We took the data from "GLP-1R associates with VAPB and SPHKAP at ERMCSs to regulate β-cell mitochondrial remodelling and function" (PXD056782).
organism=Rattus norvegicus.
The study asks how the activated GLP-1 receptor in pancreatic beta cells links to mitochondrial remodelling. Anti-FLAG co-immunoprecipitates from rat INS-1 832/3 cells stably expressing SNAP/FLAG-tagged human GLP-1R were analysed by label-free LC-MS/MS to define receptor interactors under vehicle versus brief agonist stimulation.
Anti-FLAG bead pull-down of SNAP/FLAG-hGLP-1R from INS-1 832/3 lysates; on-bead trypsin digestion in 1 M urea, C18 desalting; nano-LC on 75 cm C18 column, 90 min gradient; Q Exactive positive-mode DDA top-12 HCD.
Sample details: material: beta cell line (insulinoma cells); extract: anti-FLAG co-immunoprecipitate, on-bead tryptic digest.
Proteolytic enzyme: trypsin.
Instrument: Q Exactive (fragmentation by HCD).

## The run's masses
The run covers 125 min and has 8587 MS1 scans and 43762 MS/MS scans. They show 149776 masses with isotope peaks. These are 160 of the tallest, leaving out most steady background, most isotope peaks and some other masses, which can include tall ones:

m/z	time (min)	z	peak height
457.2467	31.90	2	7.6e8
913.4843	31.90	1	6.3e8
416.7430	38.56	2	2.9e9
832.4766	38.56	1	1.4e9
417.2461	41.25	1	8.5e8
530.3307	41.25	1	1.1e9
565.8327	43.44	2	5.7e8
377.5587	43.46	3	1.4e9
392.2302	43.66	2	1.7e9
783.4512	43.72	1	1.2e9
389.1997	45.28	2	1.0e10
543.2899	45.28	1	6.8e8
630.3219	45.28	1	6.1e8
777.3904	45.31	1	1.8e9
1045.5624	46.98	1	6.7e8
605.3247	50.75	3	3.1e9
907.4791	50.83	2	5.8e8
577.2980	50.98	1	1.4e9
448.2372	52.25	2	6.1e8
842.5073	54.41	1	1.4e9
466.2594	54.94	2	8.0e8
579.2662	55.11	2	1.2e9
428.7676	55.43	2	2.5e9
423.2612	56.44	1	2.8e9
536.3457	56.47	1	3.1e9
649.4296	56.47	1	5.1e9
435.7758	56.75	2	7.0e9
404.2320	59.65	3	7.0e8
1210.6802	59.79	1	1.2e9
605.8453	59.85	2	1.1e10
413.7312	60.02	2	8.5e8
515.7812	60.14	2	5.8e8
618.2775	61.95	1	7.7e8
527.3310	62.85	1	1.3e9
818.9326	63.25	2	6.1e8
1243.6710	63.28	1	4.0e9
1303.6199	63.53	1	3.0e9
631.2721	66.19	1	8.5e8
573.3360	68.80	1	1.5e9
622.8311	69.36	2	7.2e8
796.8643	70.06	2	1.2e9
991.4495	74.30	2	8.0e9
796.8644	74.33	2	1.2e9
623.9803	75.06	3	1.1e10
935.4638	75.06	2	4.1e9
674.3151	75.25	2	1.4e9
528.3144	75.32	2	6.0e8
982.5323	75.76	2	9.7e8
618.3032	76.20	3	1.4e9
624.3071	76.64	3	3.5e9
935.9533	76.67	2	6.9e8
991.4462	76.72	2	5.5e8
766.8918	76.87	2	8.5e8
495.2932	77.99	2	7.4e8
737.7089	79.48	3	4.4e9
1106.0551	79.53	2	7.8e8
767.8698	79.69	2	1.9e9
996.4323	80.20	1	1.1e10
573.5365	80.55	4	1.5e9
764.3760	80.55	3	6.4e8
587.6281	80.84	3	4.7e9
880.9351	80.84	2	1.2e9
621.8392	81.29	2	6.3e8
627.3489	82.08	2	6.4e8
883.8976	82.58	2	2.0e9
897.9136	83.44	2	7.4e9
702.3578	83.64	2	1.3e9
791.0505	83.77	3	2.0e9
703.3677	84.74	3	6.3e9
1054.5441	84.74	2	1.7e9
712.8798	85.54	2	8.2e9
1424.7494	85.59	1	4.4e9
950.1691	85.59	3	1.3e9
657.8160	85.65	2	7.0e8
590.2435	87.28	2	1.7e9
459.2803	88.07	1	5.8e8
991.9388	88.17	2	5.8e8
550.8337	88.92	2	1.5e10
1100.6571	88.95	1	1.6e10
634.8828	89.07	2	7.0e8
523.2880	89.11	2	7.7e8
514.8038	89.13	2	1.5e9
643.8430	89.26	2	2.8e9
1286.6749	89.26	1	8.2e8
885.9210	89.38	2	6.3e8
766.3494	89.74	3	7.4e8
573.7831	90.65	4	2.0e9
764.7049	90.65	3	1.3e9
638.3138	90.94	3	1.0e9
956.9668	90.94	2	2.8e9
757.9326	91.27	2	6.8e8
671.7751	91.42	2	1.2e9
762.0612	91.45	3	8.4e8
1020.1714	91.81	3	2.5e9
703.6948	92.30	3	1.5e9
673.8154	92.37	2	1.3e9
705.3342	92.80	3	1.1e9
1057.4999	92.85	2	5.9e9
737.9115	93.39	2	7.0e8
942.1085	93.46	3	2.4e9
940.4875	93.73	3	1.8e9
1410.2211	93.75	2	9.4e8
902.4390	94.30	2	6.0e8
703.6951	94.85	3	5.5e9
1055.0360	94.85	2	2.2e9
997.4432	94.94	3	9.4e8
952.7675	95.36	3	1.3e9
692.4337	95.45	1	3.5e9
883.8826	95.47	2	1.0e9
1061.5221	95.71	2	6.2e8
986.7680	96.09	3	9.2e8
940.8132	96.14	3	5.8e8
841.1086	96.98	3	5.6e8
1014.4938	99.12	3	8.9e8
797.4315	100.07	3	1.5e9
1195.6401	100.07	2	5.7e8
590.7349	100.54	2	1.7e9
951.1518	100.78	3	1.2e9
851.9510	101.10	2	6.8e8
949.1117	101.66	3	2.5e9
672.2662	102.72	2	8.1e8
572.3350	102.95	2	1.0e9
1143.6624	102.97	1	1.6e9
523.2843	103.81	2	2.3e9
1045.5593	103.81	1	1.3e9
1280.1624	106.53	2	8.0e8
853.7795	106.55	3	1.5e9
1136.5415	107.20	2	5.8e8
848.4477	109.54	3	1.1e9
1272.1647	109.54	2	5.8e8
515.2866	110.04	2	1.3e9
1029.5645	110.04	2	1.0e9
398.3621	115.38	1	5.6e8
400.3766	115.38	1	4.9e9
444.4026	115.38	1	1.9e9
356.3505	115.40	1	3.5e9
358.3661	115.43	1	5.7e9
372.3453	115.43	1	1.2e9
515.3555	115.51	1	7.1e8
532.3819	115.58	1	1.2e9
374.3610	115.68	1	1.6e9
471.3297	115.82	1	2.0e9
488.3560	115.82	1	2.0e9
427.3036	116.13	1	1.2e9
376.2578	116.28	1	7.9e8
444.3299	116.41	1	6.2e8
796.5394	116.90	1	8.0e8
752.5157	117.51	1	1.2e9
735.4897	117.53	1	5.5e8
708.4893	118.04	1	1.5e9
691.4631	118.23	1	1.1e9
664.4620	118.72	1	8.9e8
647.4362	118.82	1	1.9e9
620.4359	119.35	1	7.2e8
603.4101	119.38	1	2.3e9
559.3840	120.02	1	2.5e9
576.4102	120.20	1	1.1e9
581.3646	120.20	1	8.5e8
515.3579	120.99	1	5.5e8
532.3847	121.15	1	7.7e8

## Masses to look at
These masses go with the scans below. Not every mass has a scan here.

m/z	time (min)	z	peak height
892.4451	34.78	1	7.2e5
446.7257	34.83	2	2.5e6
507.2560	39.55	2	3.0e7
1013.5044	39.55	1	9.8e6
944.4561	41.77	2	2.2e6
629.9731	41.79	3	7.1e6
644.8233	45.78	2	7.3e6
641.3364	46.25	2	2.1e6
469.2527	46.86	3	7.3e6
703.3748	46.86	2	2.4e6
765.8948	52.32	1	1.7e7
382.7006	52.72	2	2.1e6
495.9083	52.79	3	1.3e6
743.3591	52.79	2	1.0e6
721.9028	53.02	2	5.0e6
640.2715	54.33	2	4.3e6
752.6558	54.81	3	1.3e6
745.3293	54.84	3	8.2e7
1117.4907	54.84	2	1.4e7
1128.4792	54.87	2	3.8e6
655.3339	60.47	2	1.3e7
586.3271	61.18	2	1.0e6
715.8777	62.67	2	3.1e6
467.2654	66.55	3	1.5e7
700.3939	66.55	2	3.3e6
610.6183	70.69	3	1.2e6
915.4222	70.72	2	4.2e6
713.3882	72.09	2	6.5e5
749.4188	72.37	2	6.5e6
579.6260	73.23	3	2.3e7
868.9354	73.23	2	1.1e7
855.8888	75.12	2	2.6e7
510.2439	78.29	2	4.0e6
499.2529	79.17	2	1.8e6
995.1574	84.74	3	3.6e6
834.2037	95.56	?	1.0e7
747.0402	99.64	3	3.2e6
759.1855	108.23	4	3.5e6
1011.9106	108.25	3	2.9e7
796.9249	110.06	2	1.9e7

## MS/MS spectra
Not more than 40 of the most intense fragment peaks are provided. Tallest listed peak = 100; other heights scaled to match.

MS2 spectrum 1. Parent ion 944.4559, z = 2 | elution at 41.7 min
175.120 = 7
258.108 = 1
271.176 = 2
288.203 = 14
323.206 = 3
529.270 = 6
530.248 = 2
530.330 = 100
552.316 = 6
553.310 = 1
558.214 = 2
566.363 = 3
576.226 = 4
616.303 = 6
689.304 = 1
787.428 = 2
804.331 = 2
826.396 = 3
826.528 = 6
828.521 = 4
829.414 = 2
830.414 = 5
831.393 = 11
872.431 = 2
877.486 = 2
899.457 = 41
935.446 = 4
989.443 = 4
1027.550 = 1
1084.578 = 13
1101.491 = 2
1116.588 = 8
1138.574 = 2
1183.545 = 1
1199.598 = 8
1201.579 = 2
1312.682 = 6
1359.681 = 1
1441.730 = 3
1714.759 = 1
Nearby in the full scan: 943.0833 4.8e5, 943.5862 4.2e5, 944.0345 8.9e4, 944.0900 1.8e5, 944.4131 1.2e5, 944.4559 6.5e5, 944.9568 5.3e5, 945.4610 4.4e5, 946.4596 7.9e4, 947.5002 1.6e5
Peptide candidates:
1) SGSSQELDGKPSVSPQER (99%)
Assignments: 175.120: y1 | 529.270: y4 | 558.214: b6-H2O | 576.226: b6 | 616.303: y5 | 689.304: b7 | 804.331: b8 | 872.431: y16++ | 899.457: y8 | 935.446: parent-H2O++ | 989.443: b10 | 1027.550: y9 | 1084.578: y10 | 1199.598: y11 | 1312.682: y12 | 1441.730: y13

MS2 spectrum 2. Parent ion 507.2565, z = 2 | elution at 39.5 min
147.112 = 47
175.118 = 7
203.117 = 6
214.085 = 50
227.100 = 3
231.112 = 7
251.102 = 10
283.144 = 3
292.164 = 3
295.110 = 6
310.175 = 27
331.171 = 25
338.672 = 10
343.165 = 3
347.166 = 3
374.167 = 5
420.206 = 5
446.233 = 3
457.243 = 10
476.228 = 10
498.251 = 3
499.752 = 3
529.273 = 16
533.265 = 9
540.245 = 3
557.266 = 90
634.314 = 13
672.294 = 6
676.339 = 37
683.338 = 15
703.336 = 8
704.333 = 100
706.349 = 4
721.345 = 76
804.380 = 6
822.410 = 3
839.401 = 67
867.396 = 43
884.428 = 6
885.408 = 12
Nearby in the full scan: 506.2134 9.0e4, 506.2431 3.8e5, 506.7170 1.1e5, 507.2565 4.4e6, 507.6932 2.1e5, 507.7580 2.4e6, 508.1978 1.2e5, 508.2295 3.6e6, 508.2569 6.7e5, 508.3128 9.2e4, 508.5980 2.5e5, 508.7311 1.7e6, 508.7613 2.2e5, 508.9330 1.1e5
Peptide candidates:
1) SSRPEFYK (98%)
Assignments: 147.112: y1 | 227.100: internal-PE | 292.164: y2-H2O | 310.175: y2 | 331.171: b3 | 374.167: internal-PEF | 457.243: y3 | 498.251: parent-H2O++ | 529.273: a5 | 557.266: b5 | 676.339: a6 | 683.338: y5 | 704.333: b6 | 822.410: y6-NH3 | 839.401: a7 | 867.396: b7
Likely interfering peptide: FM(+15.99)STSVGDR, 2+, precursor 508.23. Ions: 175.118: y1 | 295.110: b2 | 347.166: y3 | 446.233: y4 | 533.265: y5 | 634.314: y6 | 721.345: y7

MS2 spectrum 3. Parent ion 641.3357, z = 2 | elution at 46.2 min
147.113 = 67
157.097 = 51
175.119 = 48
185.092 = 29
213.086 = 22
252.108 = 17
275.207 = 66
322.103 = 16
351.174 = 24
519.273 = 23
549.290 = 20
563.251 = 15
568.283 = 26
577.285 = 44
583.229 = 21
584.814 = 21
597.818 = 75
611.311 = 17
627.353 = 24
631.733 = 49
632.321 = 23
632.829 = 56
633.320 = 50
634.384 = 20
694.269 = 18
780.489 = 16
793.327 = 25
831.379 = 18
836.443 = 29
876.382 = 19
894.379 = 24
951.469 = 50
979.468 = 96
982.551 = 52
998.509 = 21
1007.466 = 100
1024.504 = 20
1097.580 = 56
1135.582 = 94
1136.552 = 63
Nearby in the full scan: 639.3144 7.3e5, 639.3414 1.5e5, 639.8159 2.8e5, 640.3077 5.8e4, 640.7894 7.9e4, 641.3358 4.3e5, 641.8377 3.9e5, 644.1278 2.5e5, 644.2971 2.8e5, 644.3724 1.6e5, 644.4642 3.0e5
Peptide candidates:
1) SPDSDVAVTLKK with a sodium ion in place of a proton (+21.982 Da) (unlocalised) (90%)
Assignments: 147.113: y1 | 157.097: a2 | 185.092: b2 | 275.207: y2 | 322.103: b3 | 549.290: y10++ | 568.283: b11++ | 597.818: y11++ | 632.829: parent-NH3++ | 694.269: b7 | 793.327: b8 | 894.379: b9 | 979.468: a10 | 1007.466: b10 | 1097.580: y10

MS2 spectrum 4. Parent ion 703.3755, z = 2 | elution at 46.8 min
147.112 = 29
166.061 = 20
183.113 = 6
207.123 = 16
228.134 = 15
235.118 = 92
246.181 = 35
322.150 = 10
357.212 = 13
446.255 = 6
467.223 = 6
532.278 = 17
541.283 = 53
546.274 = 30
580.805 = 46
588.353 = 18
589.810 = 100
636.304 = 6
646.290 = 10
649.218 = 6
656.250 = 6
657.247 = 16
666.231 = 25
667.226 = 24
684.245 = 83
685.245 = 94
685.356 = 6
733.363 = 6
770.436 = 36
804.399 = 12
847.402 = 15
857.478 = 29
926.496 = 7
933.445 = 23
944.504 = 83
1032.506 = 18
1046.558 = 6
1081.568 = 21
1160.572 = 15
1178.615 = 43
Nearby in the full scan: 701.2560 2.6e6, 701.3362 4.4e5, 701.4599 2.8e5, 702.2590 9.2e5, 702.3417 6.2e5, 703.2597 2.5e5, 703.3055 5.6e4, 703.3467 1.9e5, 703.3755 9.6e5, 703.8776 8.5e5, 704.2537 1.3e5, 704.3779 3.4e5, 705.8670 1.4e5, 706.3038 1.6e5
Peptide candidates:
1) GAVPHSSPNLAEVK (99%)
Assignments: 147.112: y1 | 207.123: internal-PH-CO | 228.134: b3 | 235.118: internal-PH | 246.181: y2 | 322.150: internal-PHS | 357.212: y3-H2O | 446.255: y4 | 532.278: y10-H2O++ | 541.283: y10++ | 580.805: y11-H2O++ | 589.810: y11++ | 636.304: b7 | 733.363: b8 | 770.436: y7 | 847.402: b9 | 857.478: y8 | 926.496: y9-H2O | 944.504: y9 | 1081.568: y10 | 1160.572: b12 | 1178.615: y11

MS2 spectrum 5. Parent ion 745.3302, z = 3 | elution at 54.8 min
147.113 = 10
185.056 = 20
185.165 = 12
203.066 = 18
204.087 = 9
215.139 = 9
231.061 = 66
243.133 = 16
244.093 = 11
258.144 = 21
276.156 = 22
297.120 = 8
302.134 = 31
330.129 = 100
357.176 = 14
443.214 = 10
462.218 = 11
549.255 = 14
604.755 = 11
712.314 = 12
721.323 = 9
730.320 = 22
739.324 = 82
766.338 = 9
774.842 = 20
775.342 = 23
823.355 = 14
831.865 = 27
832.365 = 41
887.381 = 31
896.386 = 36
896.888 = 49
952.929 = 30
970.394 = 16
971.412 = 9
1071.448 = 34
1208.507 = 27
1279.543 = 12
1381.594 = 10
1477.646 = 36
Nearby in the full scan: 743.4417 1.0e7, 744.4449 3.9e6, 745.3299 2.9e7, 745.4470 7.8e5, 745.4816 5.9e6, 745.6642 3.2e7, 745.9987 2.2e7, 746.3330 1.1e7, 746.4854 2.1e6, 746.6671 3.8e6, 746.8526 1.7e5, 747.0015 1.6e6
Peptide candidates:
1) DDVIENAPTAHTEEYSGEEK (99%)
Assignments: 147.113: y1 | 203.066: a2 | 215.139: internal-IE-CO | 231.061: b2 | 243.133: internal-IE | 244.093: internal-EN | 258.144: y2-H2O | 276.156: y2 | 302.134: a3 | 330.129: b3 | 357.176: internal-IEN | 443.214: b4 | 462.218: y4 | 549.255: y5 | 604.755: y10++ | 712.314: y6 | 730.320: y13-H2O++ | 739.324: y13++ | 774.842: y14++ | 775.342: y14++ isotope | 831.865: y15++ | 832.365: y15++ isotope | 887.381: y16-H2O++ | 896.386: y16++ | 896.888: y16++ isotope | 952.929: y17++ | 970.394: y8 | 1071.448: y9 | 1208.507: y10 | 1279.543: y11 | 1477.646: y13

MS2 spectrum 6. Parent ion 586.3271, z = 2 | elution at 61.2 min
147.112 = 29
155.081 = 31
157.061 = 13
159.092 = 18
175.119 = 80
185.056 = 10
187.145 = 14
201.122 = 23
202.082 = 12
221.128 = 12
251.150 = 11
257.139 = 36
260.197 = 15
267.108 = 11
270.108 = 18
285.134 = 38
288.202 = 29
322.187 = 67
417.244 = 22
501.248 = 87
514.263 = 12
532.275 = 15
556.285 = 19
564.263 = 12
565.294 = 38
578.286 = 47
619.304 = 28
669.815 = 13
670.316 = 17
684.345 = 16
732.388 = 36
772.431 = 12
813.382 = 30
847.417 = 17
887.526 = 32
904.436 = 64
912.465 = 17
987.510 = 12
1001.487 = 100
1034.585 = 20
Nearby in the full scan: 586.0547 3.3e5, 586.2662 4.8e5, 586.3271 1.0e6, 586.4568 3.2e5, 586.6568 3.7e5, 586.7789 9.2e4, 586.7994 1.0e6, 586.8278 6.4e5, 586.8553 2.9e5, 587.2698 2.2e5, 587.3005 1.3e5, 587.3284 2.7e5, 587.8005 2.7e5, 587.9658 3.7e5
Peptide candidates:
1) HFSALQEVIK (99%)
Assignments: 147.112: y1 | 257.139: a2 | 260.197: y2 | 285.134: b2 | 556.285: b5 | 684.345: b6 | 813.382: b7 | 887.526: y8 | 912.465: b8 | 1034.585: y9

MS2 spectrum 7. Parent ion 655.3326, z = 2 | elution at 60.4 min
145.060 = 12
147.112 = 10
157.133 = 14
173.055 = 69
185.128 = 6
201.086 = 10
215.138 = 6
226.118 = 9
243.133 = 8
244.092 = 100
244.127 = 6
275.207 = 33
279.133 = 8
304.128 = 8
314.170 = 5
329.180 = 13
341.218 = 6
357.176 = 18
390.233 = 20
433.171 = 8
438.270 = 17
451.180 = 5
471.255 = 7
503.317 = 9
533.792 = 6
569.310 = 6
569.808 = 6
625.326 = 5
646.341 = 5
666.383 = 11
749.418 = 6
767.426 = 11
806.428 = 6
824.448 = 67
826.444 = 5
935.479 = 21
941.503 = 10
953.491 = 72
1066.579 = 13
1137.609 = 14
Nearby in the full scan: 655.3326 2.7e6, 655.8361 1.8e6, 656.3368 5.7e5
Peptide candidates:
1) (+43.01)-EAIEGTYIDKK (90%)
Assignments: 145.060: a1 | 147.112: y1 | 157.133: internal-AI-CO | 173.055: b1 | 185.128: internal-AI | 215.138: internal-IE-CO | 243.133: internal-IE | 244.092: b2 | 244.127: internal-DK | 275.207: y2 | 314.170: internal-AIE | 329.180: a3 | 357.176: b3 | 390.233: y3 | 451.180: internal-EGTY | 503.317: y4 | 533.792: y9++ | 569.310: y10++ | 569.808: y10++ isotope | 666.383: y5 | 749.418: y6-H2O | 767.426: y6 | 824.448: y7 | 935.479: y8-H2O | 953.491: y8 | 1066.579: y9 | 1137.609: y10

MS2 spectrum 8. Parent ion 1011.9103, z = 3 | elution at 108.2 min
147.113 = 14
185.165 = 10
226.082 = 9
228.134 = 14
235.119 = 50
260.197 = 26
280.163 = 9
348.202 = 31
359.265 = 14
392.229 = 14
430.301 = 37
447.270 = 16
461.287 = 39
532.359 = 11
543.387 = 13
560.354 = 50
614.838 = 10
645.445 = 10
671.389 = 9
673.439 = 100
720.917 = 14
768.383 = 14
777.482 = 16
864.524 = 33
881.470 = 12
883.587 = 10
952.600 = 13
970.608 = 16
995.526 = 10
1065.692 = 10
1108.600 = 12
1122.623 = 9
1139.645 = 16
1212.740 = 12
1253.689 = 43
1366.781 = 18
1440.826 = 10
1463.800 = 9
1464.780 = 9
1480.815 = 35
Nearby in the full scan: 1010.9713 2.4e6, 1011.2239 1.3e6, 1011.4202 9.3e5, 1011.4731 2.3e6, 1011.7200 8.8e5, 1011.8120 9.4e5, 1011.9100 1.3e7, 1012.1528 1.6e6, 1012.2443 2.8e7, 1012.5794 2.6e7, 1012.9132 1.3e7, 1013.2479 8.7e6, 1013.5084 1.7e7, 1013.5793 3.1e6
Peptide candidates:
1) VLPHLIPLSIENNLNLNQFSSFIAVIK (99%)
Assignments: 147.113: y1 | 185.165: a2 | 228.134: internal-NL | 235.119: internal-PH | 260.197: y2 | 348.202: internal-LPH | 359.265: y3 | 430.301: y4 | 447.270: b4 | 461.287: internal-LPHL | 532.359: a5 | 543.387: y5 | 560.354: b5 | 645.445: a6 | 673.439: b6 | 720.917: b13++ | 777.482: y7 | 864.524: y8 | 883.587: b8 | 952.600: b9-H2O | 970.608: b9 | 1065.692: b10-H2O | 1122.623: y10-NH3 | 1139.645: y10 | 1212.740: b11 | 1253.689: y11 | 1366.781: y12 | 1440.826: b13 | 1463.800: y13-NH3 | 1480.815: y13

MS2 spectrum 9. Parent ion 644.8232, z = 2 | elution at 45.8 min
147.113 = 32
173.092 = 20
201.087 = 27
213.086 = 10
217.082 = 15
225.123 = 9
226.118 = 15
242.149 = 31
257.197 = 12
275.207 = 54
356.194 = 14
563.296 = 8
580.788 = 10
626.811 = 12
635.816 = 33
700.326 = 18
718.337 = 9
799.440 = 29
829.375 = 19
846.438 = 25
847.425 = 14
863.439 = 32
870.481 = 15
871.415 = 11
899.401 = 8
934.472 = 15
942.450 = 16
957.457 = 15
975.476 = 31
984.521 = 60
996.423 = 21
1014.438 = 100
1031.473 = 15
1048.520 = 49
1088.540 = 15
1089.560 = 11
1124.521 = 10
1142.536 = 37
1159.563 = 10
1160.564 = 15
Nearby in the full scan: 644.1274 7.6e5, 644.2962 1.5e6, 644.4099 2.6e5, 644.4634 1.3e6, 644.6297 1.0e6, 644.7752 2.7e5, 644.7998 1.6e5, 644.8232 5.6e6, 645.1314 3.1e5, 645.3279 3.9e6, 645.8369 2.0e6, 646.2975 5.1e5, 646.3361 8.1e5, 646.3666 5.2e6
Peptide candidates:
1) EAIEGTYIDKK and a sodium ion in place of a proton (+21.982 Da), position not fixed by the fragments (90%)
Assignments: 147.113: y1 | 173.092: a2 | 201.087: b2 | 257.197: y2-H2O | 275.207: y2 | 635.816: parent-H2O++ | 957.457: y8-H2O | 975.476: y8 | 996.423: b9-H2O | 1014.438: b9 | 1124.521: b10-H2O | 1142.536: b10

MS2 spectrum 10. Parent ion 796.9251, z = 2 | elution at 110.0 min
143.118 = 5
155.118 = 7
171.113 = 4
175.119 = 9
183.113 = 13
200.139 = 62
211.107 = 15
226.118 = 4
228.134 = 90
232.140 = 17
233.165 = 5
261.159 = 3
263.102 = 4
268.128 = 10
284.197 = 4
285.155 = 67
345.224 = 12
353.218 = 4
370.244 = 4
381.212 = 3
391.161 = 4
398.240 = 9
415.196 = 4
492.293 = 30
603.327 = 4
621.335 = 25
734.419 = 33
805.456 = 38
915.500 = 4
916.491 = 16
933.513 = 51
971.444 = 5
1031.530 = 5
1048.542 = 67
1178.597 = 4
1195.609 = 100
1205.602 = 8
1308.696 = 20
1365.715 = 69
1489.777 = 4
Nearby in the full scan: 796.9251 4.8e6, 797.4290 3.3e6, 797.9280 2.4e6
Peptide candidates:
1) NLGLFDQALEFLGR (99%)
Assignments: 143.118: internal-LG-CO | 171.113: internal-LG | 175.119: y1 | 200.139: a2 | 211.107: b2-NH3 | 228.134: b2 | 232.140: y2 | 233.165: internal-LF-CO | 261.159: internal-LF | 263.102: internal-FD | 268.128: b3-NH3 | 284.197: internal-LGL | 285.155: b3 | 345.224: y3 | 370.244: a4 | 381.212: b4-NH3 | 391.161: internal-FDQ | 398.240: b4 | 492.293: y4 | 603.327: y5-H2O | 621.335: y5 | 734.419: y6 | 805.456: y7 | 915.500: y8-H2O | 916.491: y8-NH3 | 933.513: y8 | 1048.542: y9 | 1195.609: y10 | 1308.696: y11 | 1365.715: y12

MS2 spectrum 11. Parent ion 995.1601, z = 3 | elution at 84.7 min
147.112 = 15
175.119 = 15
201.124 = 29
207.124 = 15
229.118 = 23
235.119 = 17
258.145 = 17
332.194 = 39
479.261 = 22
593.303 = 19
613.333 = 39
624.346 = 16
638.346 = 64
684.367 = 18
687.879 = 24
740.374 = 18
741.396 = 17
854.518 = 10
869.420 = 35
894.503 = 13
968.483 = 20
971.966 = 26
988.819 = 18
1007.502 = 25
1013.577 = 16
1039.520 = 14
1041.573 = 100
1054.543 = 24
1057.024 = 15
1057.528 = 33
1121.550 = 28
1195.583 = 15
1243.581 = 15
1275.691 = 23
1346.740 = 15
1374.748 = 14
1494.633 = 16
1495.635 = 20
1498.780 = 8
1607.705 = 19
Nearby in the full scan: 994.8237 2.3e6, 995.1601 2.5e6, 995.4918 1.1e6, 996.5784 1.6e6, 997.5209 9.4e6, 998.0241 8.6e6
Peptide candidates:
1) EVLADRPLFPHVLCHNCAVEFNFGQK (99%)
Assignments: 147.112: y1 | 201.124: a2 | 207.124: internal-PH-CO | 229.118: b2 | 235.119: internal-PH | 258.145: y2-NH3 | 332.194: y3 | 479.261: y4 | 593.303: y5 | 638.346: b11++ | 684.367: b6 | 687.879: b12++ | 740.374: y6 | 869.420: y7 | 894.503: b8 | 968.483: y8 | 1013.577: a9 | 1039.520: y9 | 1041.573: b9 | 1275.691: b11 | 1374.748: b12

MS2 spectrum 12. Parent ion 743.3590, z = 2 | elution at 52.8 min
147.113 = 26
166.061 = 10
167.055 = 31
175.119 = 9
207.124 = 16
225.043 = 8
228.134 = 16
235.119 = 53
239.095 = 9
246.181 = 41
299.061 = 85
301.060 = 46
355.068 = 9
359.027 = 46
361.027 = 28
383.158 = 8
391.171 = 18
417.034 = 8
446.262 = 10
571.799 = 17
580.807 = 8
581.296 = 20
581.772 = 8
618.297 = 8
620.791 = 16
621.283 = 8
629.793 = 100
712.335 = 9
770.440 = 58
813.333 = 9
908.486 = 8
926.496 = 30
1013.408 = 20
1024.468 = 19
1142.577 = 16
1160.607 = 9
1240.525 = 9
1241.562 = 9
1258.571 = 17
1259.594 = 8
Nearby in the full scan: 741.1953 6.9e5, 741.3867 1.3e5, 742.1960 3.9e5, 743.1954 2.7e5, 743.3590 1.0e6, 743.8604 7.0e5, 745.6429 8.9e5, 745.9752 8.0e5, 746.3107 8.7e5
Relative to scan 4, the neutral mass is about 79.97 Da heavier. The peaks in common include that scan's b3, y1, y2, y4 and y7. Shifted by that mass, divided by the ion's charge: scan 4's b8 to 813.333, b12 to 1240.525, y9 to 1024.468, y11 to 1258.571, y11++ to 629.793.
Peptide candidates:
1) GAVPHSS(+79.97)PNLAEVK (60%)
2) GAVPHS(+79.97)SPNLAEVK (40%)
The doubt is over which residue is modified.
Assignments for the leading candidate: 147.113: y1 | 207.124: internal-PH-CO | 228.134: b3 | 235.119: internal-PH | 246.181: y2 | 446.262: y4 | 580.807: y11-H3PO4++ | 618.297: b7-H3PO4 | 620.791: y11-H2O++ | 621.283: y11-NH3++ | 629.793: y11++ | 770.440: y7 | 813.333: b8 | 926.496: y9-H3PO4 | 1024.468: y9 | 1160.607: y11-H3PO4 | 1240.525: b12 | 1241.562: y11-NH3 | 1258.571: y11

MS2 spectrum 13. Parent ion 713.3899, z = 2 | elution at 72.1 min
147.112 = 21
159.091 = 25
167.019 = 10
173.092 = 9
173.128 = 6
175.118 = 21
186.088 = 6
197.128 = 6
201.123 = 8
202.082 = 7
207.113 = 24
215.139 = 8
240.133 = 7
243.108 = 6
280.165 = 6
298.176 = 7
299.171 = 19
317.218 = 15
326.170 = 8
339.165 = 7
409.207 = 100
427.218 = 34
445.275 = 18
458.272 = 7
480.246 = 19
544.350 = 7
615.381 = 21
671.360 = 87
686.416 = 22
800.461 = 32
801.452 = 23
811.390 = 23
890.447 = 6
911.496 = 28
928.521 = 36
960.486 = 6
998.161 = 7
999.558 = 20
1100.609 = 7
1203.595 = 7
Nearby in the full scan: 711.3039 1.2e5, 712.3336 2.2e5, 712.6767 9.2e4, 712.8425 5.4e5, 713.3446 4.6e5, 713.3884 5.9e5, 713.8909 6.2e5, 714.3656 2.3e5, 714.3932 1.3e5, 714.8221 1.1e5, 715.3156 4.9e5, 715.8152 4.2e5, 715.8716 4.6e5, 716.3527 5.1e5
Peptide candidates:
1) (-17.03)-QTITAQNAAVQAVK (99%)
Assignments: 147.112: y1 | 173.092: internal-TA | 186.088: internal-NA | 197.128: internal-TI-H2O | 215.139: internal-TI | 243.108: internal-QN | 298.176: a3 | 299.171: internal-AVQ | 317.218: y3 | 326.170: b3 | 409.207: b4-H2O | 427.218: b4 | 445.275: y4 | 480.246: b5-H2O | 544.350: y5 | 615.381: y6 | 686.416: y7 | 800.461: y8 | 811.390: b8 | 911.496: y9-NH3 | 928.521: y9 | 999.558: y10 | 1100.609: y11

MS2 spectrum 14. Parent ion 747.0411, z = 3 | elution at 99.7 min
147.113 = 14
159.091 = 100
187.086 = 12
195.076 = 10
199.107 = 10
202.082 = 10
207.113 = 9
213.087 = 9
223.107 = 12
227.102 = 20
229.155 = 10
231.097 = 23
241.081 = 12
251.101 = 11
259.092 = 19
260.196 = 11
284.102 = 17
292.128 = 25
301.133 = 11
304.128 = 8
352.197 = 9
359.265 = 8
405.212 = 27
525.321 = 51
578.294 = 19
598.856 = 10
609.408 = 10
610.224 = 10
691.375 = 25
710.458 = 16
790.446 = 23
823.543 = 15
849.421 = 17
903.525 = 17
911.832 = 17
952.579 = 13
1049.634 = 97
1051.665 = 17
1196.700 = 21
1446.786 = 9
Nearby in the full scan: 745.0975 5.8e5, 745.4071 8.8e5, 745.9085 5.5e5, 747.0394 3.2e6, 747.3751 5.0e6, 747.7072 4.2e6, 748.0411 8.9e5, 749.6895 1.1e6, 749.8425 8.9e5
Peptide candidates:
1) EEWNSFSYFPEITHIVIK (99%)
Assignments: 147.113: y1 | 159.091: W immonium | 199.107: internal-PE-CO | 202.082: internal-NS | 223.107: internal-SY-CO | 227.102: internal-PE | 231.097: a2 | 241.081: b2-H2O | 251.101: internal-SY | 259.092: b2 | 260.196: y2 | 352.197: internal-ITH | 359.265: y3 | 525.321: y9++ | 578.294: internal-PEITH | 598.856: y10++ | 609.408: y5 | 691.375: internal-PEITHI | 710.458: y6 | 823.543: y7 | 952.579: y8 | 1049.634: y9 | 1196.700: y10 | 1446.786: y12

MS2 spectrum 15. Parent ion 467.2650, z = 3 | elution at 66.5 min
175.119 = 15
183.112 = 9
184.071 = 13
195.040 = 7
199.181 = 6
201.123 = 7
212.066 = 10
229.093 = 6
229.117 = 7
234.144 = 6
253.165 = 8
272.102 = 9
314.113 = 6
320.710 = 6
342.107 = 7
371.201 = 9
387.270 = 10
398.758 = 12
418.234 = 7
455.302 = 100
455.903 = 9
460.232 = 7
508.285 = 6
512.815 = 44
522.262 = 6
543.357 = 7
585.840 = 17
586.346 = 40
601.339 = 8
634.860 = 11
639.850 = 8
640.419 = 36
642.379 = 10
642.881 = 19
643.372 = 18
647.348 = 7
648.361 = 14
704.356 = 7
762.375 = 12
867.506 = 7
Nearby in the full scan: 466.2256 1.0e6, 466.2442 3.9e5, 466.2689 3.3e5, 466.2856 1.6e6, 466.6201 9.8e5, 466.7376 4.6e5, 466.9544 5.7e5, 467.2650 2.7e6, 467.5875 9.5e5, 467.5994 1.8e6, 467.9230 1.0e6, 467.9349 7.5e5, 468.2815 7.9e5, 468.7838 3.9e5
Peptide candidates:
1) NNFDLRPGVIVR (99%)
Assignments: 175.119: y1 | 201.123: internal-DL-CO | 212.066: b2-NH3 | 229.093: b2 | 229.117: internal-DL | 320.710: y6++ | 387.270: y3 | 398.758: y7++ | 455.302: y8++ | 512.815: y9++ | 543.357: y5 | 586.346: y10++ | 634.860: y11-NH3++ | 640.419: y6 | 643.372: y11++

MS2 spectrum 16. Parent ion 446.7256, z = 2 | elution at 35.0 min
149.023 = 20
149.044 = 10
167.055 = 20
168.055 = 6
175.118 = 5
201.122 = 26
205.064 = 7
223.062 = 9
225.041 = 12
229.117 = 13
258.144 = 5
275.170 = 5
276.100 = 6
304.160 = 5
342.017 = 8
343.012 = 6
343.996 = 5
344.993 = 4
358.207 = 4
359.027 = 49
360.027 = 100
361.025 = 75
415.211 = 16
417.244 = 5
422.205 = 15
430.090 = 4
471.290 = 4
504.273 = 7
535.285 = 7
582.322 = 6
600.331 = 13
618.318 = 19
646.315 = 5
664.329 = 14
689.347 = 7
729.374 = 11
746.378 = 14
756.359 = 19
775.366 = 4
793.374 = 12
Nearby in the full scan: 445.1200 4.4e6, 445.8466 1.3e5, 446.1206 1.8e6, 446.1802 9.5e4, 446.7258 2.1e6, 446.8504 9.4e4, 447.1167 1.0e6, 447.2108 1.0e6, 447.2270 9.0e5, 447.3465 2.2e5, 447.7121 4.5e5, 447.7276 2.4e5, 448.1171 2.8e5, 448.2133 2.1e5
Peptide candidates:
1) VEEIM(+15.99)QK (99%)
Assignments: 201.122: a2 | 229.117: b2 | 258.144: y2-NH3 | 275.170: y2 | 358.207: y3-CH4SO | 422.205: y3 | 471.290: y4-CH4SO | 535.285: y4 | 600.331: y5-CH4SO | 646.315: y5-H2O | 664.329: y5 | 729.374: y6-CH4SO | 775.366: y6-H2O | 793.374: y6

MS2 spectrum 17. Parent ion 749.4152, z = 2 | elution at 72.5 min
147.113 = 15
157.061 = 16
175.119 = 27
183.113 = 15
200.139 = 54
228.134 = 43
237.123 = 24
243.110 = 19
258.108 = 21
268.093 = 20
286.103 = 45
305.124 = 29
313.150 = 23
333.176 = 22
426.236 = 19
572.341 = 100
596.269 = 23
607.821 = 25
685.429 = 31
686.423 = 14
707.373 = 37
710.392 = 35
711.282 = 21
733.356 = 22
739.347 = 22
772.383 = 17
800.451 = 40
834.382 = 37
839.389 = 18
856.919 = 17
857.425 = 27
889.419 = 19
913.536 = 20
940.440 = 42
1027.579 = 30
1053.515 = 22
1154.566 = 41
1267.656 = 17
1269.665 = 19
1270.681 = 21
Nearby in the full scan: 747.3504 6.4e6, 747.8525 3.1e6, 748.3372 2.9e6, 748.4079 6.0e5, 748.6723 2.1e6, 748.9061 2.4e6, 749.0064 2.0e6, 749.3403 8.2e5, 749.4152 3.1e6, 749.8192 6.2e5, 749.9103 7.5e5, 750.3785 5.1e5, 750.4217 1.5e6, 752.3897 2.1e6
Peptide candidates:
1) NLNQNLDLPSQIK isolated at M+1 (85%)
Assignments: 147.113: y1 | 200.139: a2 | 228.134: b2 | 313.150: internal-PSQ | 426.236: internal-LPSQ | 572.341: y5 | 685.429: y6 | 800.451: y7 | 913.536: y8 | 1027.579: y9

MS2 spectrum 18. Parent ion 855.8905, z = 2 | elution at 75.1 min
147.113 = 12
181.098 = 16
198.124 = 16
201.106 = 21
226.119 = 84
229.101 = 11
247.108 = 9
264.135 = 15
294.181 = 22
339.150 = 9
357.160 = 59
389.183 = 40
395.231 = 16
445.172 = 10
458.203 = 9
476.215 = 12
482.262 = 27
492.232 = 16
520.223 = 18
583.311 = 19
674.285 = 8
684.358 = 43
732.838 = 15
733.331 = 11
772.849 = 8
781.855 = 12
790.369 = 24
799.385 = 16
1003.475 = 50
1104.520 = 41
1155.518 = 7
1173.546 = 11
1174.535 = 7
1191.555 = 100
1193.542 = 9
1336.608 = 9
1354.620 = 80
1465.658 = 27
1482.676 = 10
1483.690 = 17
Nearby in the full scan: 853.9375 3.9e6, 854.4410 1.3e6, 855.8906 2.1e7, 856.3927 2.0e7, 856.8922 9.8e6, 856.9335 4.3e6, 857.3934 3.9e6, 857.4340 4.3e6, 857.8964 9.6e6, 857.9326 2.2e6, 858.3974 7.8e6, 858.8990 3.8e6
Peptide candidates:
1) MPQYSTFGDTTSTFK (99%)
Assignments: 147.113: y1 | 198.124: internal-PQ-CO | 201.106: a2 | 226.119: internal-PQ | 229.101: b2 | 294.181: y2 | 339.150: b3-H2O | 357.160: b3 | 389.183: internal-PQY | 395.231: y3 | 476.215: internal-PQYS | 482.262: y4 | 492.232: a4 | 520.223: b4 | 583.311: y5 | 684.358: y6 | 732.838: y13-H2O++ | 733.331: y13-NH3++ | 781.855: y14-NH3++ | 790.369: y14++ | 799.385: y7 | 1003.475: y9 | 1104.520: y10 | 1173.546: y11-H2O | 1174.535: y11-NH3 | 1191.555: y11 | 1336.608: y12-H2O | 1354.620: y12 | 1465.658: y13-NH3 | 1482.676: y13 | 1483.690: y13 isotope

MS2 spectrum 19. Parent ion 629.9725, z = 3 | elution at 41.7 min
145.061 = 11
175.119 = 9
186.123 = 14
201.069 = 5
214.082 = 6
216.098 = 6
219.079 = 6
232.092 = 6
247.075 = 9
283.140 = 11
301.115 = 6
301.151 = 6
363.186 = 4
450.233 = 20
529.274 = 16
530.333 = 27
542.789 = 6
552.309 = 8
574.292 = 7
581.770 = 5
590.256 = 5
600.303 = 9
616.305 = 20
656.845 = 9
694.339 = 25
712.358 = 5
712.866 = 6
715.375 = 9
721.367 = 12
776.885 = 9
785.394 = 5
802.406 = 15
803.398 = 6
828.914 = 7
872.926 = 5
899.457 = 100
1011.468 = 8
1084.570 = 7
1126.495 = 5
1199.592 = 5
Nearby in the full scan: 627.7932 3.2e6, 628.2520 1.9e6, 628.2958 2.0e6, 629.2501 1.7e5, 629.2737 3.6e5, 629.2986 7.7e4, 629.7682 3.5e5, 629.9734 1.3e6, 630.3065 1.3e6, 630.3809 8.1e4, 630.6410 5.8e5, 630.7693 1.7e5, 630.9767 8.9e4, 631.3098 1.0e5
The same neutral mass as scan 1, in a different charge state and at about the same time. Recurring here: that scan's y1, y4, y5, y8, y10 and y11.
Peptide candidates:
1) SGSSQELDGKPSVSPQER (99%)
Assignments: 145.061: b2 | 175.119: y1 | 186.123: internal-GK | 214.082: b3-H2O | 216.098: internal-SQ | 232.092: b3 | 301.115: b4-H2O | 301.151: internal-DGK | 450.233: y8++ | 529.274: y4 | 542.789: y10++ | 600.303: y11++ | 616.305: y5 | 656.845: y12++ | 712.358: y13-H2O++ | 712.866: y13-H2O++ isotope | 715.375: y6 | 721.367: y13++ | 776.885: y14-NH3++ | 785.394: y14++ | 802.406: y7 | 828.914: y15++ | 899.457: y8 | 1084.570: y10 | 1199.592: y11
Likely interfering peptide: MDSTEPAYSEK, 2+, precursor 629.27. Ions: 247.075: b2 | 363.186: y3 | 694.339: y6 | 1011.468: y9 | 1126.495: y10

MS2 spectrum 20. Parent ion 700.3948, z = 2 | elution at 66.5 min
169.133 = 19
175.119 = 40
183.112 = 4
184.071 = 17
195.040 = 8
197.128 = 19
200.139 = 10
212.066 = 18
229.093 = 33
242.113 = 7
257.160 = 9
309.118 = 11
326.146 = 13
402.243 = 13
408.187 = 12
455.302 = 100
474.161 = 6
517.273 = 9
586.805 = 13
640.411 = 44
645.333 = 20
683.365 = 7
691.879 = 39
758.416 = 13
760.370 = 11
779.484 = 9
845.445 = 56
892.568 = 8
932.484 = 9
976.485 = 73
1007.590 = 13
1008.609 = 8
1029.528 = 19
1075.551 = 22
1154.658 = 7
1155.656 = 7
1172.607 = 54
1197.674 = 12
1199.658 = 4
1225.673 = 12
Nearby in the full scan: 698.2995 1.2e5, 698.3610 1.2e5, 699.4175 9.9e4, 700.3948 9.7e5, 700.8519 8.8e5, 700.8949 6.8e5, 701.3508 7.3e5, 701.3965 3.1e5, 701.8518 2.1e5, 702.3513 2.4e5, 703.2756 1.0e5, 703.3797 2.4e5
Same neutral mass as scan 15, in a different charge state and at about the same time. The peaks in common include scan 15's b2, y1, y6 and y8++.
Peptide candidates:
1) NNFDLRPGVIVR (90%)
Assignments: 175.119: y1 | 212.066: b2-NH3 | 229.093: b2 | 257.160: y2-NH3 | 455.302: y8++ | 474.161: b4-NH3 | 640.411: y6 | 691.879: parent-NH3++ | 760.370: b6 | 779.484: y7-NH3 | 892.568: y8-NH3 | 1007.590: y9-NH3 | 1154.658: y10-NH3 | 1155.656: y10-NH3 isotope | 1197.674: a11 | 1225.673: b11
Likely interfering peptide: NNPVMSLQDQVR, 2+, precursor 700.85. Ions: 326.146: b3 | 402.243: y3 | 517.273: y4 | 645.333: y5 | 758.416: y6 | 845.445: y7 | 976.485: y8 | 1075.551: y9 | 1172.607: y10

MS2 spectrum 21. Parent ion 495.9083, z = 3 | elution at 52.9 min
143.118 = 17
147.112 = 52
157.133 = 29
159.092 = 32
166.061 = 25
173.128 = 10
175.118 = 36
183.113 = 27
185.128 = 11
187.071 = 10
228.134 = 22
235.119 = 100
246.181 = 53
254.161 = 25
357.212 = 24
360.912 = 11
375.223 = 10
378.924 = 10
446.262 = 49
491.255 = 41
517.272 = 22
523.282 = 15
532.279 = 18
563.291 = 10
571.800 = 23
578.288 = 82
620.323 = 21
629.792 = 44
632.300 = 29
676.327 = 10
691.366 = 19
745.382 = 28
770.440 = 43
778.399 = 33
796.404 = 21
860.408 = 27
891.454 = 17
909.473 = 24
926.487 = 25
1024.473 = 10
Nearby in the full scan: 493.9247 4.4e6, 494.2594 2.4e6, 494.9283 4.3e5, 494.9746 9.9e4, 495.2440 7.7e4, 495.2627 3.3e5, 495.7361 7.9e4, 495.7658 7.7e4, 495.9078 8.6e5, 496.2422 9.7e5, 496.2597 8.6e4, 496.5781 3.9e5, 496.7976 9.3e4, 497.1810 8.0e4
Compared with scan 4, this peptide measures about 79.97 Da heavier. The peaks in common include that scan's b3, y1, y2, y4 and y7. Moved by the same mass, divided by the ion's charge: scan 4's y9 to 1024.473, y11++ to 629.792.
Peptide candidates:
1) GAVPHSS(+79.97)PNLAEVK (90%)
2) GAVPHS(+79.97)SPNLAEVK (10%)
The doubt is over which residue is modified.
Assignments for the leading candidate: 147.112: y1 | 228.134: b3 | 246.181: y2 | 357.212: y3-H2O | 375.223: y3 | 446.262: y4 | 532.279: y10-H3PO4++ | 629.792: y11++ | 770.440: y7 | 926.487: y9-H3PO4 | 1024.473: y9

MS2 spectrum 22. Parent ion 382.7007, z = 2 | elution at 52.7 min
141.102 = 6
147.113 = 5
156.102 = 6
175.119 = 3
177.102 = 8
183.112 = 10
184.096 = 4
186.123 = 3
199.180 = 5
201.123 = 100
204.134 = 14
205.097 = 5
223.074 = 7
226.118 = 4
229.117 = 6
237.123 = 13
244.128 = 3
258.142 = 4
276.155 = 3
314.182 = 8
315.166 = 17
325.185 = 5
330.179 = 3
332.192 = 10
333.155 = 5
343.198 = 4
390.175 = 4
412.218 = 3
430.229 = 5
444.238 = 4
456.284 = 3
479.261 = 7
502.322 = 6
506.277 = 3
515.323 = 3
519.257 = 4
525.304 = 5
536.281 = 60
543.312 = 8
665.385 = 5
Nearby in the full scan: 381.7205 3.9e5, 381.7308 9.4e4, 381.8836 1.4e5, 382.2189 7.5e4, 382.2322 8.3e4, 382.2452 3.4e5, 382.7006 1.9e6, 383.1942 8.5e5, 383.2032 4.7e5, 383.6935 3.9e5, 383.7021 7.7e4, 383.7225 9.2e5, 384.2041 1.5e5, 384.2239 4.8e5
Peptide candidates:
1) DLGFQGK (99%)
Assignments: 147.113: y1 | 177.102: internal-GF-CO | 186.123: y2-H2O | 201.123: a2 | 204.134: y2 | 205.097: internal-GF | 229.117: b2 | 258.142: a3 | 314.182: y3-H2O | 315.166: y3-NH3 | 325.185: y6++ | 332.192: y3 | 333.155: internal-GFQ | 390.175: internal-GFQG | 479.261: y4 | 519.257: y5-NH3 | 536.281: y5

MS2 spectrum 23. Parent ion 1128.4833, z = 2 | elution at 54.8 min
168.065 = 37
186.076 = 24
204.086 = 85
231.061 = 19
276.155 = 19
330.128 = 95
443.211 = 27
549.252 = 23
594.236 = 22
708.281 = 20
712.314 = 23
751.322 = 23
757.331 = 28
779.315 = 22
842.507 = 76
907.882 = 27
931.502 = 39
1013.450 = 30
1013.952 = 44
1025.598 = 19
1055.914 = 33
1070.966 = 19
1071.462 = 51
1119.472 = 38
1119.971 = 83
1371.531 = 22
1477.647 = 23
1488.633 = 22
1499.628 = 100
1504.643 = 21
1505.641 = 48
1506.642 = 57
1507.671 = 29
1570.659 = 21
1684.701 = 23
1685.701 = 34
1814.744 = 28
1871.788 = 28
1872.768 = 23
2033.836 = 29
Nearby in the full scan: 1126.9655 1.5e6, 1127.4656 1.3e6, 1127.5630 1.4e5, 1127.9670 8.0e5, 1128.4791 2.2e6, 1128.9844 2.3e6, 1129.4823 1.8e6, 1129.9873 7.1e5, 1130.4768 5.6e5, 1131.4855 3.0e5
Relative to scan 5, the neutral mass is about 21.98 Da heavier. Recurring here: that scan's b2, b3, b4, y2, y5 and y6. Moved by the same mass: scan 5's y13 to 1499.628.
Peptide candidates:
1) DDVIENAPTAHTEEYSGEEK + a sodium ion in place of a proton (+21.982 Da) (site open) (90%)
Assignments: 231.061: b2 | 276.155: y2 | 330.128: b3 | 443.211: b4 | 549.252: y5 | 712.314: y6 | 757.331: b7 | 1013.450: y18++ | 1013.952: y18++ isotope | 1070.966: y19++ | 1119.472: parent-H2O++ | 1119.971: parent-NH3++ | 1499.628: y13 | 1570.659: y14 | 1684.701: y15 | 1685.701: y15 isotope

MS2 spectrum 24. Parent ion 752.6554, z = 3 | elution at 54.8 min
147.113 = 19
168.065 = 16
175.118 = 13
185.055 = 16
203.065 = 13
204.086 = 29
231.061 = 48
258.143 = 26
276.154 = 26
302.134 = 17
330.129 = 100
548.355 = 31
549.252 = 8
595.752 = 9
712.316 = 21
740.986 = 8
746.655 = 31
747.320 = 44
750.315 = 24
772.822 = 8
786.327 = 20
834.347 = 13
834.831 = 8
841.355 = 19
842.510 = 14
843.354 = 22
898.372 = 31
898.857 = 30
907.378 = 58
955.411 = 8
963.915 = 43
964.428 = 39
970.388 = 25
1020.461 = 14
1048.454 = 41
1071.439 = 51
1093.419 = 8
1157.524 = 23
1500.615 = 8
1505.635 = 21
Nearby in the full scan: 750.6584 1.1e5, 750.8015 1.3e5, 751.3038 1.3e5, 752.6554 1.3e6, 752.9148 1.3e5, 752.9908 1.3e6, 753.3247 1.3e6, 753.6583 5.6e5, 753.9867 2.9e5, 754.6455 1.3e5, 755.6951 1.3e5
Same neutral mass and time as scan 23, whose b2, b3, y2, y5 and y6 are here too. So this is probably the same peptide, though this scan can't settle it alone.
Peptide candidates: unknown

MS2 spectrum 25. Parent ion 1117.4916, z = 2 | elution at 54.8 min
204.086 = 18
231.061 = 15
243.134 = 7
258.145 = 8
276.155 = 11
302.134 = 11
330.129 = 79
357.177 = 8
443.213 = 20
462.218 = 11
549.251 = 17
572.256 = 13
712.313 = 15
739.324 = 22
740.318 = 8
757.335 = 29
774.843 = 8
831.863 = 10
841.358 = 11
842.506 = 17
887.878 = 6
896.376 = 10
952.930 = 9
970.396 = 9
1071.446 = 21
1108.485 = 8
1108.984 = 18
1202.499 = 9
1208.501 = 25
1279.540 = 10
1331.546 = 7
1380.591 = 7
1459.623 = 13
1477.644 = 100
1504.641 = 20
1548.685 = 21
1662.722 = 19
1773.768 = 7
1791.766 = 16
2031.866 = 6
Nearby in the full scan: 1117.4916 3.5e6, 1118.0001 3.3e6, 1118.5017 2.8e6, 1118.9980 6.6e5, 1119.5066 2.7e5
The same neutral mass as scan 5, at another charge and at about the same time. Shared peaks include that scan's y9, y10, y11, y13, y13++, y14++, y15++ and y17++.
Peptide candidates:
1) DDVIENAPTAHTEEYSGEEK (99%)
Assignments: 231.061: b2 | 243.134: internal-IE | 258.145: y2-H2O | 276.155: y2 | 302.134: a3 | 330.129: b3 | 357.177: internal-IEN | 443.213: b4 | 462.218: y4 | 549.251: y5 | 572.256: b5 | 712.313: y6 | 739.324: y13++ | 757.335: b7 | 774.843: y14++ | 831.863: y15++ | 841.358: y7 | 887.878: y16-NH3++ | 952.930: y17++ | 970.396: y8 | 1071.446: y9 | 1108.485: parent-H2O++ | 1108.984: parent-NH3++ | 1208.501: y10 | 1279.540: y11 | 1380.591: y12 | 1459.623: y13-H2O | 1477.644: y13 | 1504.641: b14-H2O | 1548.685: y14 | 1662.722: y15 | 1773.768: y16-H2O | 1791.766: y16

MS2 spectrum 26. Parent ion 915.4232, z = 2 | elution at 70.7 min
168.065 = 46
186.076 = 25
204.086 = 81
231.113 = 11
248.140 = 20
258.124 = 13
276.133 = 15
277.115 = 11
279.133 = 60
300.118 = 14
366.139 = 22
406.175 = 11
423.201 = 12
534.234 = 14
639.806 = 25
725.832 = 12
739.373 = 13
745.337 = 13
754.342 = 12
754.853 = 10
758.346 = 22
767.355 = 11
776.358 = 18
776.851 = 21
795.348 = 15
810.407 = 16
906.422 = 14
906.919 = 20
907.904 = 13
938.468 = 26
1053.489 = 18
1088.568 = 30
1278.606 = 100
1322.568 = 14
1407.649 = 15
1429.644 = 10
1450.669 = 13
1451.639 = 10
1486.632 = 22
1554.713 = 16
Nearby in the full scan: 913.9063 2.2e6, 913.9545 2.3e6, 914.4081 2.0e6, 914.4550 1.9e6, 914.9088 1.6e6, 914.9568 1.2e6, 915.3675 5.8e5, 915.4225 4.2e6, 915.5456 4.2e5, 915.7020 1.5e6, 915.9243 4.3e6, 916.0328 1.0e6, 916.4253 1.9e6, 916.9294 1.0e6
Peptide candidates:
1) QFFEPQDQASTNYVR (99%)
Assignments: 248.140: a2 | 258.124: b2-H2O | 276.133: b2 | 406.175: b3-NH3 | 423.201: b3 | 534.234: b4-H2O | 639.806: y11++ | 739.373: y6 | 810.407: y7 | 906.422: parent-H2O++ | 906.919: parent-NH3++ | 938.468: y8 | 1053.489: y9 | 1278.606: y11 | 1407.649: y12 | 1554.713: y13

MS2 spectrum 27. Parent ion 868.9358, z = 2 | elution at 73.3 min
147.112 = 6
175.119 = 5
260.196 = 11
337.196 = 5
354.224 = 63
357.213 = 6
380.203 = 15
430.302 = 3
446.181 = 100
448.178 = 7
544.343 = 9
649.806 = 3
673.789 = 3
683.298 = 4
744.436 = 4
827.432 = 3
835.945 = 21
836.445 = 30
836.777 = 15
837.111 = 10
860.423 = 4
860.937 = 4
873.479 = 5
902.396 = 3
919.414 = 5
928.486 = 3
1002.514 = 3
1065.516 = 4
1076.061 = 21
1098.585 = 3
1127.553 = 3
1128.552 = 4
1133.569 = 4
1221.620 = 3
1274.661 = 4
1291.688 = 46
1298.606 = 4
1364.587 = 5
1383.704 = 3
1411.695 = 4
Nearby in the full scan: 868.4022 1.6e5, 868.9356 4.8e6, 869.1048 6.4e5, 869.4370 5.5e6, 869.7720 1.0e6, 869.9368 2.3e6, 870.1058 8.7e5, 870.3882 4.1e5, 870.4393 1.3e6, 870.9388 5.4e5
Peptide candidates:
1) RGPC(+31.99)IIYNEDNGIIK (85%)
Assignments: 147.112: y1 | 260.196: y2 | 430.302: y4 | 446.181: b4 | 544.343: y5 | 673.789: b12-H2O++ | 860.423: parent-NH3++ | 1065.516: y9 | 1274.661: y11-NH3 | 1291.688: y11 | 1364.587: b12

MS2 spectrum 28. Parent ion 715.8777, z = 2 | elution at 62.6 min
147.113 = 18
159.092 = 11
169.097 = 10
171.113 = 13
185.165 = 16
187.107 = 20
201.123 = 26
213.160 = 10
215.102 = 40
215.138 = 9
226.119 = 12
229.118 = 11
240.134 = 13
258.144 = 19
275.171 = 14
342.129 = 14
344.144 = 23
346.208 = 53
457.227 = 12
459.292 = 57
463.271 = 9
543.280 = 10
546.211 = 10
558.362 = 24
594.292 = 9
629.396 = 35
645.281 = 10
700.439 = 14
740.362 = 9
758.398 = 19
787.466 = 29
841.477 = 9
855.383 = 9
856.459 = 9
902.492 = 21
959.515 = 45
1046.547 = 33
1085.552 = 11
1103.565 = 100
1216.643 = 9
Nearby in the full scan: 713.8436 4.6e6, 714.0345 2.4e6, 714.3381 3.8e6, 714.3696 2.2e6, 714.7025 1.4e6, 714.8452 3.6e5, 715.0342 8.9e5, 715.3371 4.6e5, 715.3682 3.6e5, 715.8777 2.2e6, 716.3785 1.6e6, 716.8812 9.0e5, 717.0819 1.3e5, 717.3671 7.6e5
Peptide candidates: no reliable match

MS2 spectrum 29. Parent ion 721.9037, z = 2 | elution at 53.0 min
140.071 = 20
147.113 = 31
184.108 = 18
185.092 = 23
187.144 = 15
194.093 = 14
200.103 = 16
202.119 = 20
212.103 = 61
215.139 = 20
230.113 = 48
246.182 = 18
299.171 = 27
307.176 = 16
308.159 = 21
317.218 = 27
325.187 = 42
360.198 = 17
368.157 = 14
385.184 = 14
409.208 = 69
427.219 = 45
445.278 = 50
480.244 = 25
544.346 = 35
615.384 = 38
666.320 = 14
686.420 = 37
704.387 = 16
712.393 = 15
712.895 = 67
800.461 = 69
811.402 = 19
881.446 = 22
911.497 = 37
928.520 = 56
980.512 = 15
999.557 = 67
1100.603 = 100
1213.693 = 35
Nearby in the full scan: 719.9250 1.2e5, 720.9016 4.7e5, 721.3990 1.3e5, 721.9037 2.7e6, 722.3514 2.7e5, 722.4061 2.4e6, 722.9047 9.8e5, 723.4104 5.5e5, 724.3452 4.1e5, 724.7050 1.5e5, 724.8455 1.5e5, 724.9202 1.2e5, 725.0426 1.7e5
Compared with scan 13, the neutral mass is about 17.03 Da heavier. The peaks in common include that scan's y4, y5, y6, y7, y8, y9, y10 and y11.
Peptide candidates:
1) QTITAQNAAVQAVK (99%)
Assignments: 147.113: y1 | 187.144: internal-TI-CO | 200.103: internal-AQ | 202.119: a2 | 212.103: b2-H2O | 215.139: internal-TI | 230.113: b2 | 246.182: y2 | 299.171: internal-AVQ | 317.218: y3 | 325.187: b3-H2O | 385.184: internal-AQNA | 427.219: b4-NH3 | 445.278: y4 | 544.346: y5 | 615.384: y6 | 686.420: y7 | 712.895: parent-H2O++ | 800.461: y8 | 811.402: b8-NH3 | 881.446: b9-H2O | 911.497: y9-NH3 | 928.520: y9 | 980.512: b10-H2O | 999.557: y10 | 1100.603: y11 | 1213.693: y12

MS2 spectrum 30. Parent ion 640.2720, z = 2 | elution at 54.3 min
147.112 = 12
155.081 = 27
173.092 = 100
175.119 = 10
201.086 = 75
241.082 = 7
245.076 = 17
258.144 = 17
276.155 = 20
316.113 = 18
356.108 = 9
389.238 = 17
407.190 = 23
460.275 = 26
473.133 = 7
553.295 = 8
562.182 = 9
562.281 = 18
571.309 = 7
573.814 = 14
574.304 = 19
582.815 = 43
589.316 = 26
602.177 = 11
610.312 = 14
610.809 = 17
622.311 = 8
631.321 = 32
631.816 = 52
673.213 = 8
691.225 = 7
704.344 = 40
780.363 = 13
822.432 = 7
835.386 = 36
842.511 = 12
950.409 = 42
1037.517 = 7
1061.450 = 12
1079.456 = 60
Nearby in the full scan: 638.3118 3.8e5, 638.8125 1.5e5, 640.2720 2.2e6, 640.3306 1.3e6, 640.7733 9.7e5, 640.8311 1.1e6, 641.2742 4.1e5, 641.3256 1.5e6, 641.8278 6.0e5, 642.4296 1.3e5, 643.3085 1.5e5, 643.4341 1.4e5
Peptide candidates:
1) AEEDMDEALEK (99%)
Assignments: 147.112: y1 | 173.092: a2 | 201.086: b2 | 245.076: internal-ED | 258.144: y2-H2O | 276.155: y2 | 316.113: internal-DEA | 389.238: y3 | 460.275: y4 | 571.309: y5-H2O | 589.316: y5 | 673.213: b6-H2O | 691.225: b6 | 704.344: y6 | 835.386: y7 | 950.409: y8 | 1061.450: y9-H2O | 1079.456: y9

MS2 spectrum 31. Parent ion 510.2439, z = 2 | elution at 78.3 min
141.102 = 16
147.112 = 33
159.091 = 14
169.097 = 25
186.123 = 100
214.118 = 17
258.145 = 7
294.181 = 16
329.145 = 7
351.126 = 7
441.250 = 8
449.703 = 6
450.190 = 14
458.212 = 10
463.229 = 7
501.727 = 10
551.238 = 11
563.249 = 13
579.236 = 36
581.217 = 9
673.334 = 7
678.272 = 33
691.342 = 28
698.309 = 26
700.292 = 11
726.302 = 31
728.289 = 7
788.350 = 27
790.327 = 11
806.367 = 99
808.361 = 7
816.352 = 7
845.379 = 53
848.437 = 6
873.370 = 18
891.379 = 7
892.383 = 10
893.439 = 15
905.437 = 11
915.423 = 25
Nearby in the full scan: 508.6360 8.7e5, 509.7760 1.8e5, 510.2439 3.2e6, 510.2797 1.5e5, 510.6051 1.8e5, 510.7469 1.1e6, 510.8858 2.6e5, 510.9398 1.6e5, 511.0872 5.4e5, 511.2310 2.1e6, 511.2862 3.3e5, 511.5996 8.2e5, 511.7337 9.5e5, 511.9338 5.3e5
Peptide candidates:
1) NVDVEFFK + a sodium ion in place of a proton (+21.982 Da) (site open) (90%)
Assignments: 147.112: y1 | 186.123: a2 | 214.118: b2 | 294.181: y2 | 351.126: b3 | 441.250: y3 | 450.190: b4 | 501.727: parent-NH3++ | 551.238: a5 | 579.236: b5 | 698.309: a6 | 726.302: b6 | 788.350: y6-H2O | 806.367: y6 | 845.379: a7 | 873.370: b7 | 905.437: y7

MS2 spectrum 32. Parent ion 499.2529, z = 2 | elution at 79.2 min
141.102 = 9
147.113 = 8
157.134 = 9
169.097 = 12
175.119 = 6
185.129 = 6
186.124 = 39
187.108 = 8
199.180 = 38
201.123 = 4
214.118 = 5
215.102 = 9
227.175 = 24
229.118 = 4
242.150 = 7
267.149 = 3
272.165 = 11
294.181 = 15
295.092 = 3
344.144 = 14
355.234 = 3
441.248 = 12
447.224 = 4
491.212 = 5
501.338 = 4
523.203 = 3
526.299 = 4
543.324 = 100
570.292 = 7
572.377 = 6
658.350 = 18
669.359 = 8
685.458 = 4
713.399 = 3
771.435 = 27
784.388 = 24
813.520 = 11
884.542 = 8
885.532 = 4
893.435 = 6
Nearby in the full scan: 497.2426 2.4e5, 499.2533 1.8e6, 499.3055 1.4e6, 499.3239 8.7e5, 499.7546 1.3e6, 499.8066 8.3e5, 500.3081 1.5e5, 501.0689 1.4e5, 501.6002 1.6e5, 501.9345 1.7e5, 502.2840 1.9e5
Relative to scan 31, this peptide measures about 21.98 Da lighter. Shared peaks include scan 31's b2, y1, y2 and y3. Shifted by that mass: that scan's y6 to 784.388.
Peptide candidates:
1) NVDVEFFK (99%)
Assignments: 147.113: y1 | 186.124: a2 | 214.118: b2 | 294.181: y2 | 344.144: internal-DVE | 441.248: y3 | 491.212: internal-DVEF | 570.292: y4 | 669.359: y5 | 784.388: y6

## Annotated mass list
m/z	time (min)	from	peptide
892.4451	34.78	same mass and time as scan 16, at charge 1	VEEIM(+15.99)QK
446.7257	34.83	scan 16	VEEIM(+15.99)QK
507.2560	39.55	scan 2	SSRPEFYK
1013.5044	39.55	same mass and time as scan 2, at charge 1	SSRPEFYK
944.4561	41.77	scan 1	SGSSQELDGKPSVSPQER
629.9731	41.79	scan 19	SGSSQELDGKPSVSPQER
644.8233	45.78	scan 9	EAIEGTYIDKK with a sodium ion in place of a proton (+21.982 Da) (unlocalised)
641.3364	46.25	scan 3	SPDSDVAVTLKK + a sodium ion in place of a proton (+21.982 Da) (site open)
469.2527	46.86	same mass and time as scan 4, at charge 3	GAVPHSSPNLAEVK
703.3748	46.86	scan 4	GAVPHSSPNLAEVK
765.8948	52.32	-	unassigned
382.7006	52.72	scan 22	DLGFQGK
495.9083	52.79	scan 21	GAVPHSS(+79.97)PNLAEVK (site uncertain)
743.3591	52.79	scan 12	GAVPHSS(+79.97)PNLAEVK (site uncertain)
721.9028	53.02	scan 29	QTITAQNAAVQAVK
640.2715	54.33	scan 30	AEEDMDEALEK
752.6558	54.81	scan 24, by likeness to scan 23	DDVIENAPTAHTEEYSGEEK, carrying a sodium ion in place of a proton (+21.982 Da) at an undetermined site
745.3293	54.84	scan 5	DDVIENAPTAHTEEYSGEEK
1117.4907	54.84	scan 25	DDVIENAPTAHTEEYSGEEK
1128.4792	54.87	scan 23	DDVIENAPTAHTEEYSGEEK with a sodium ion in place of a proton (+21.982 Da) (unlocalised)
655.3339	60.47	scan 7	(+43.01)-EAIEGTYIDKK
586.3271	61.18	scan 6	HFSALQEVIK
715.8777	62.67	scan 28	unassigned
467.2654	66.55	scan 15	NNFDLRPGVIVR
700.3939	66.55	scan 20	NNFDLRPGVIVR
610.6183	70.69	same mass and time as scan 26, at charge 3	QFFEPQDQASTNYVR
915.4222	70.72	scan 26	QFFEPQDQASTNYVR
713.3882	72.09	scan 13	(-17.03)-QTITAQNAAVQAVK
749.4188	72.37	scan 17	NLNQNLDLPSQIK isolated at M+1
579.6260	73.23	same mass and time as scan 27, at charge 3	RGPC(+31.99)IIYNEDNGIIK
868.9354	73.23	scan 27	RGPC(+31.99)IIYNEDNGIIK
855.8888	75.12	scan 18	MPQYSTFGDTTSTFK
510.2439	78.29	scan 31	NVDVEFFK plus a sodium ion in place of a proton (+21.982 Da), site not determined
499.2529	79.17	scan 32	NVDVEFFK
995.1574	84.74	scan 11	EVLADRPLFPHVLCHNCAVEFNFGQK
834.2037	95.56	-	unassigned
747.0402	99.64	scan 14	EEWNSFSYFPEITHIVIK
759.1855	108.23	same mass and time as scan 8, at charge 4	VLPHLIPLSIENNLNLNQFSSFIAVIK
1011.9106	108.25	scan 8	VLPHLIPLSIENNLNLNQFSSFIAVIK
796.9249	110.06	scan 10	NLGLFDQALEFLGR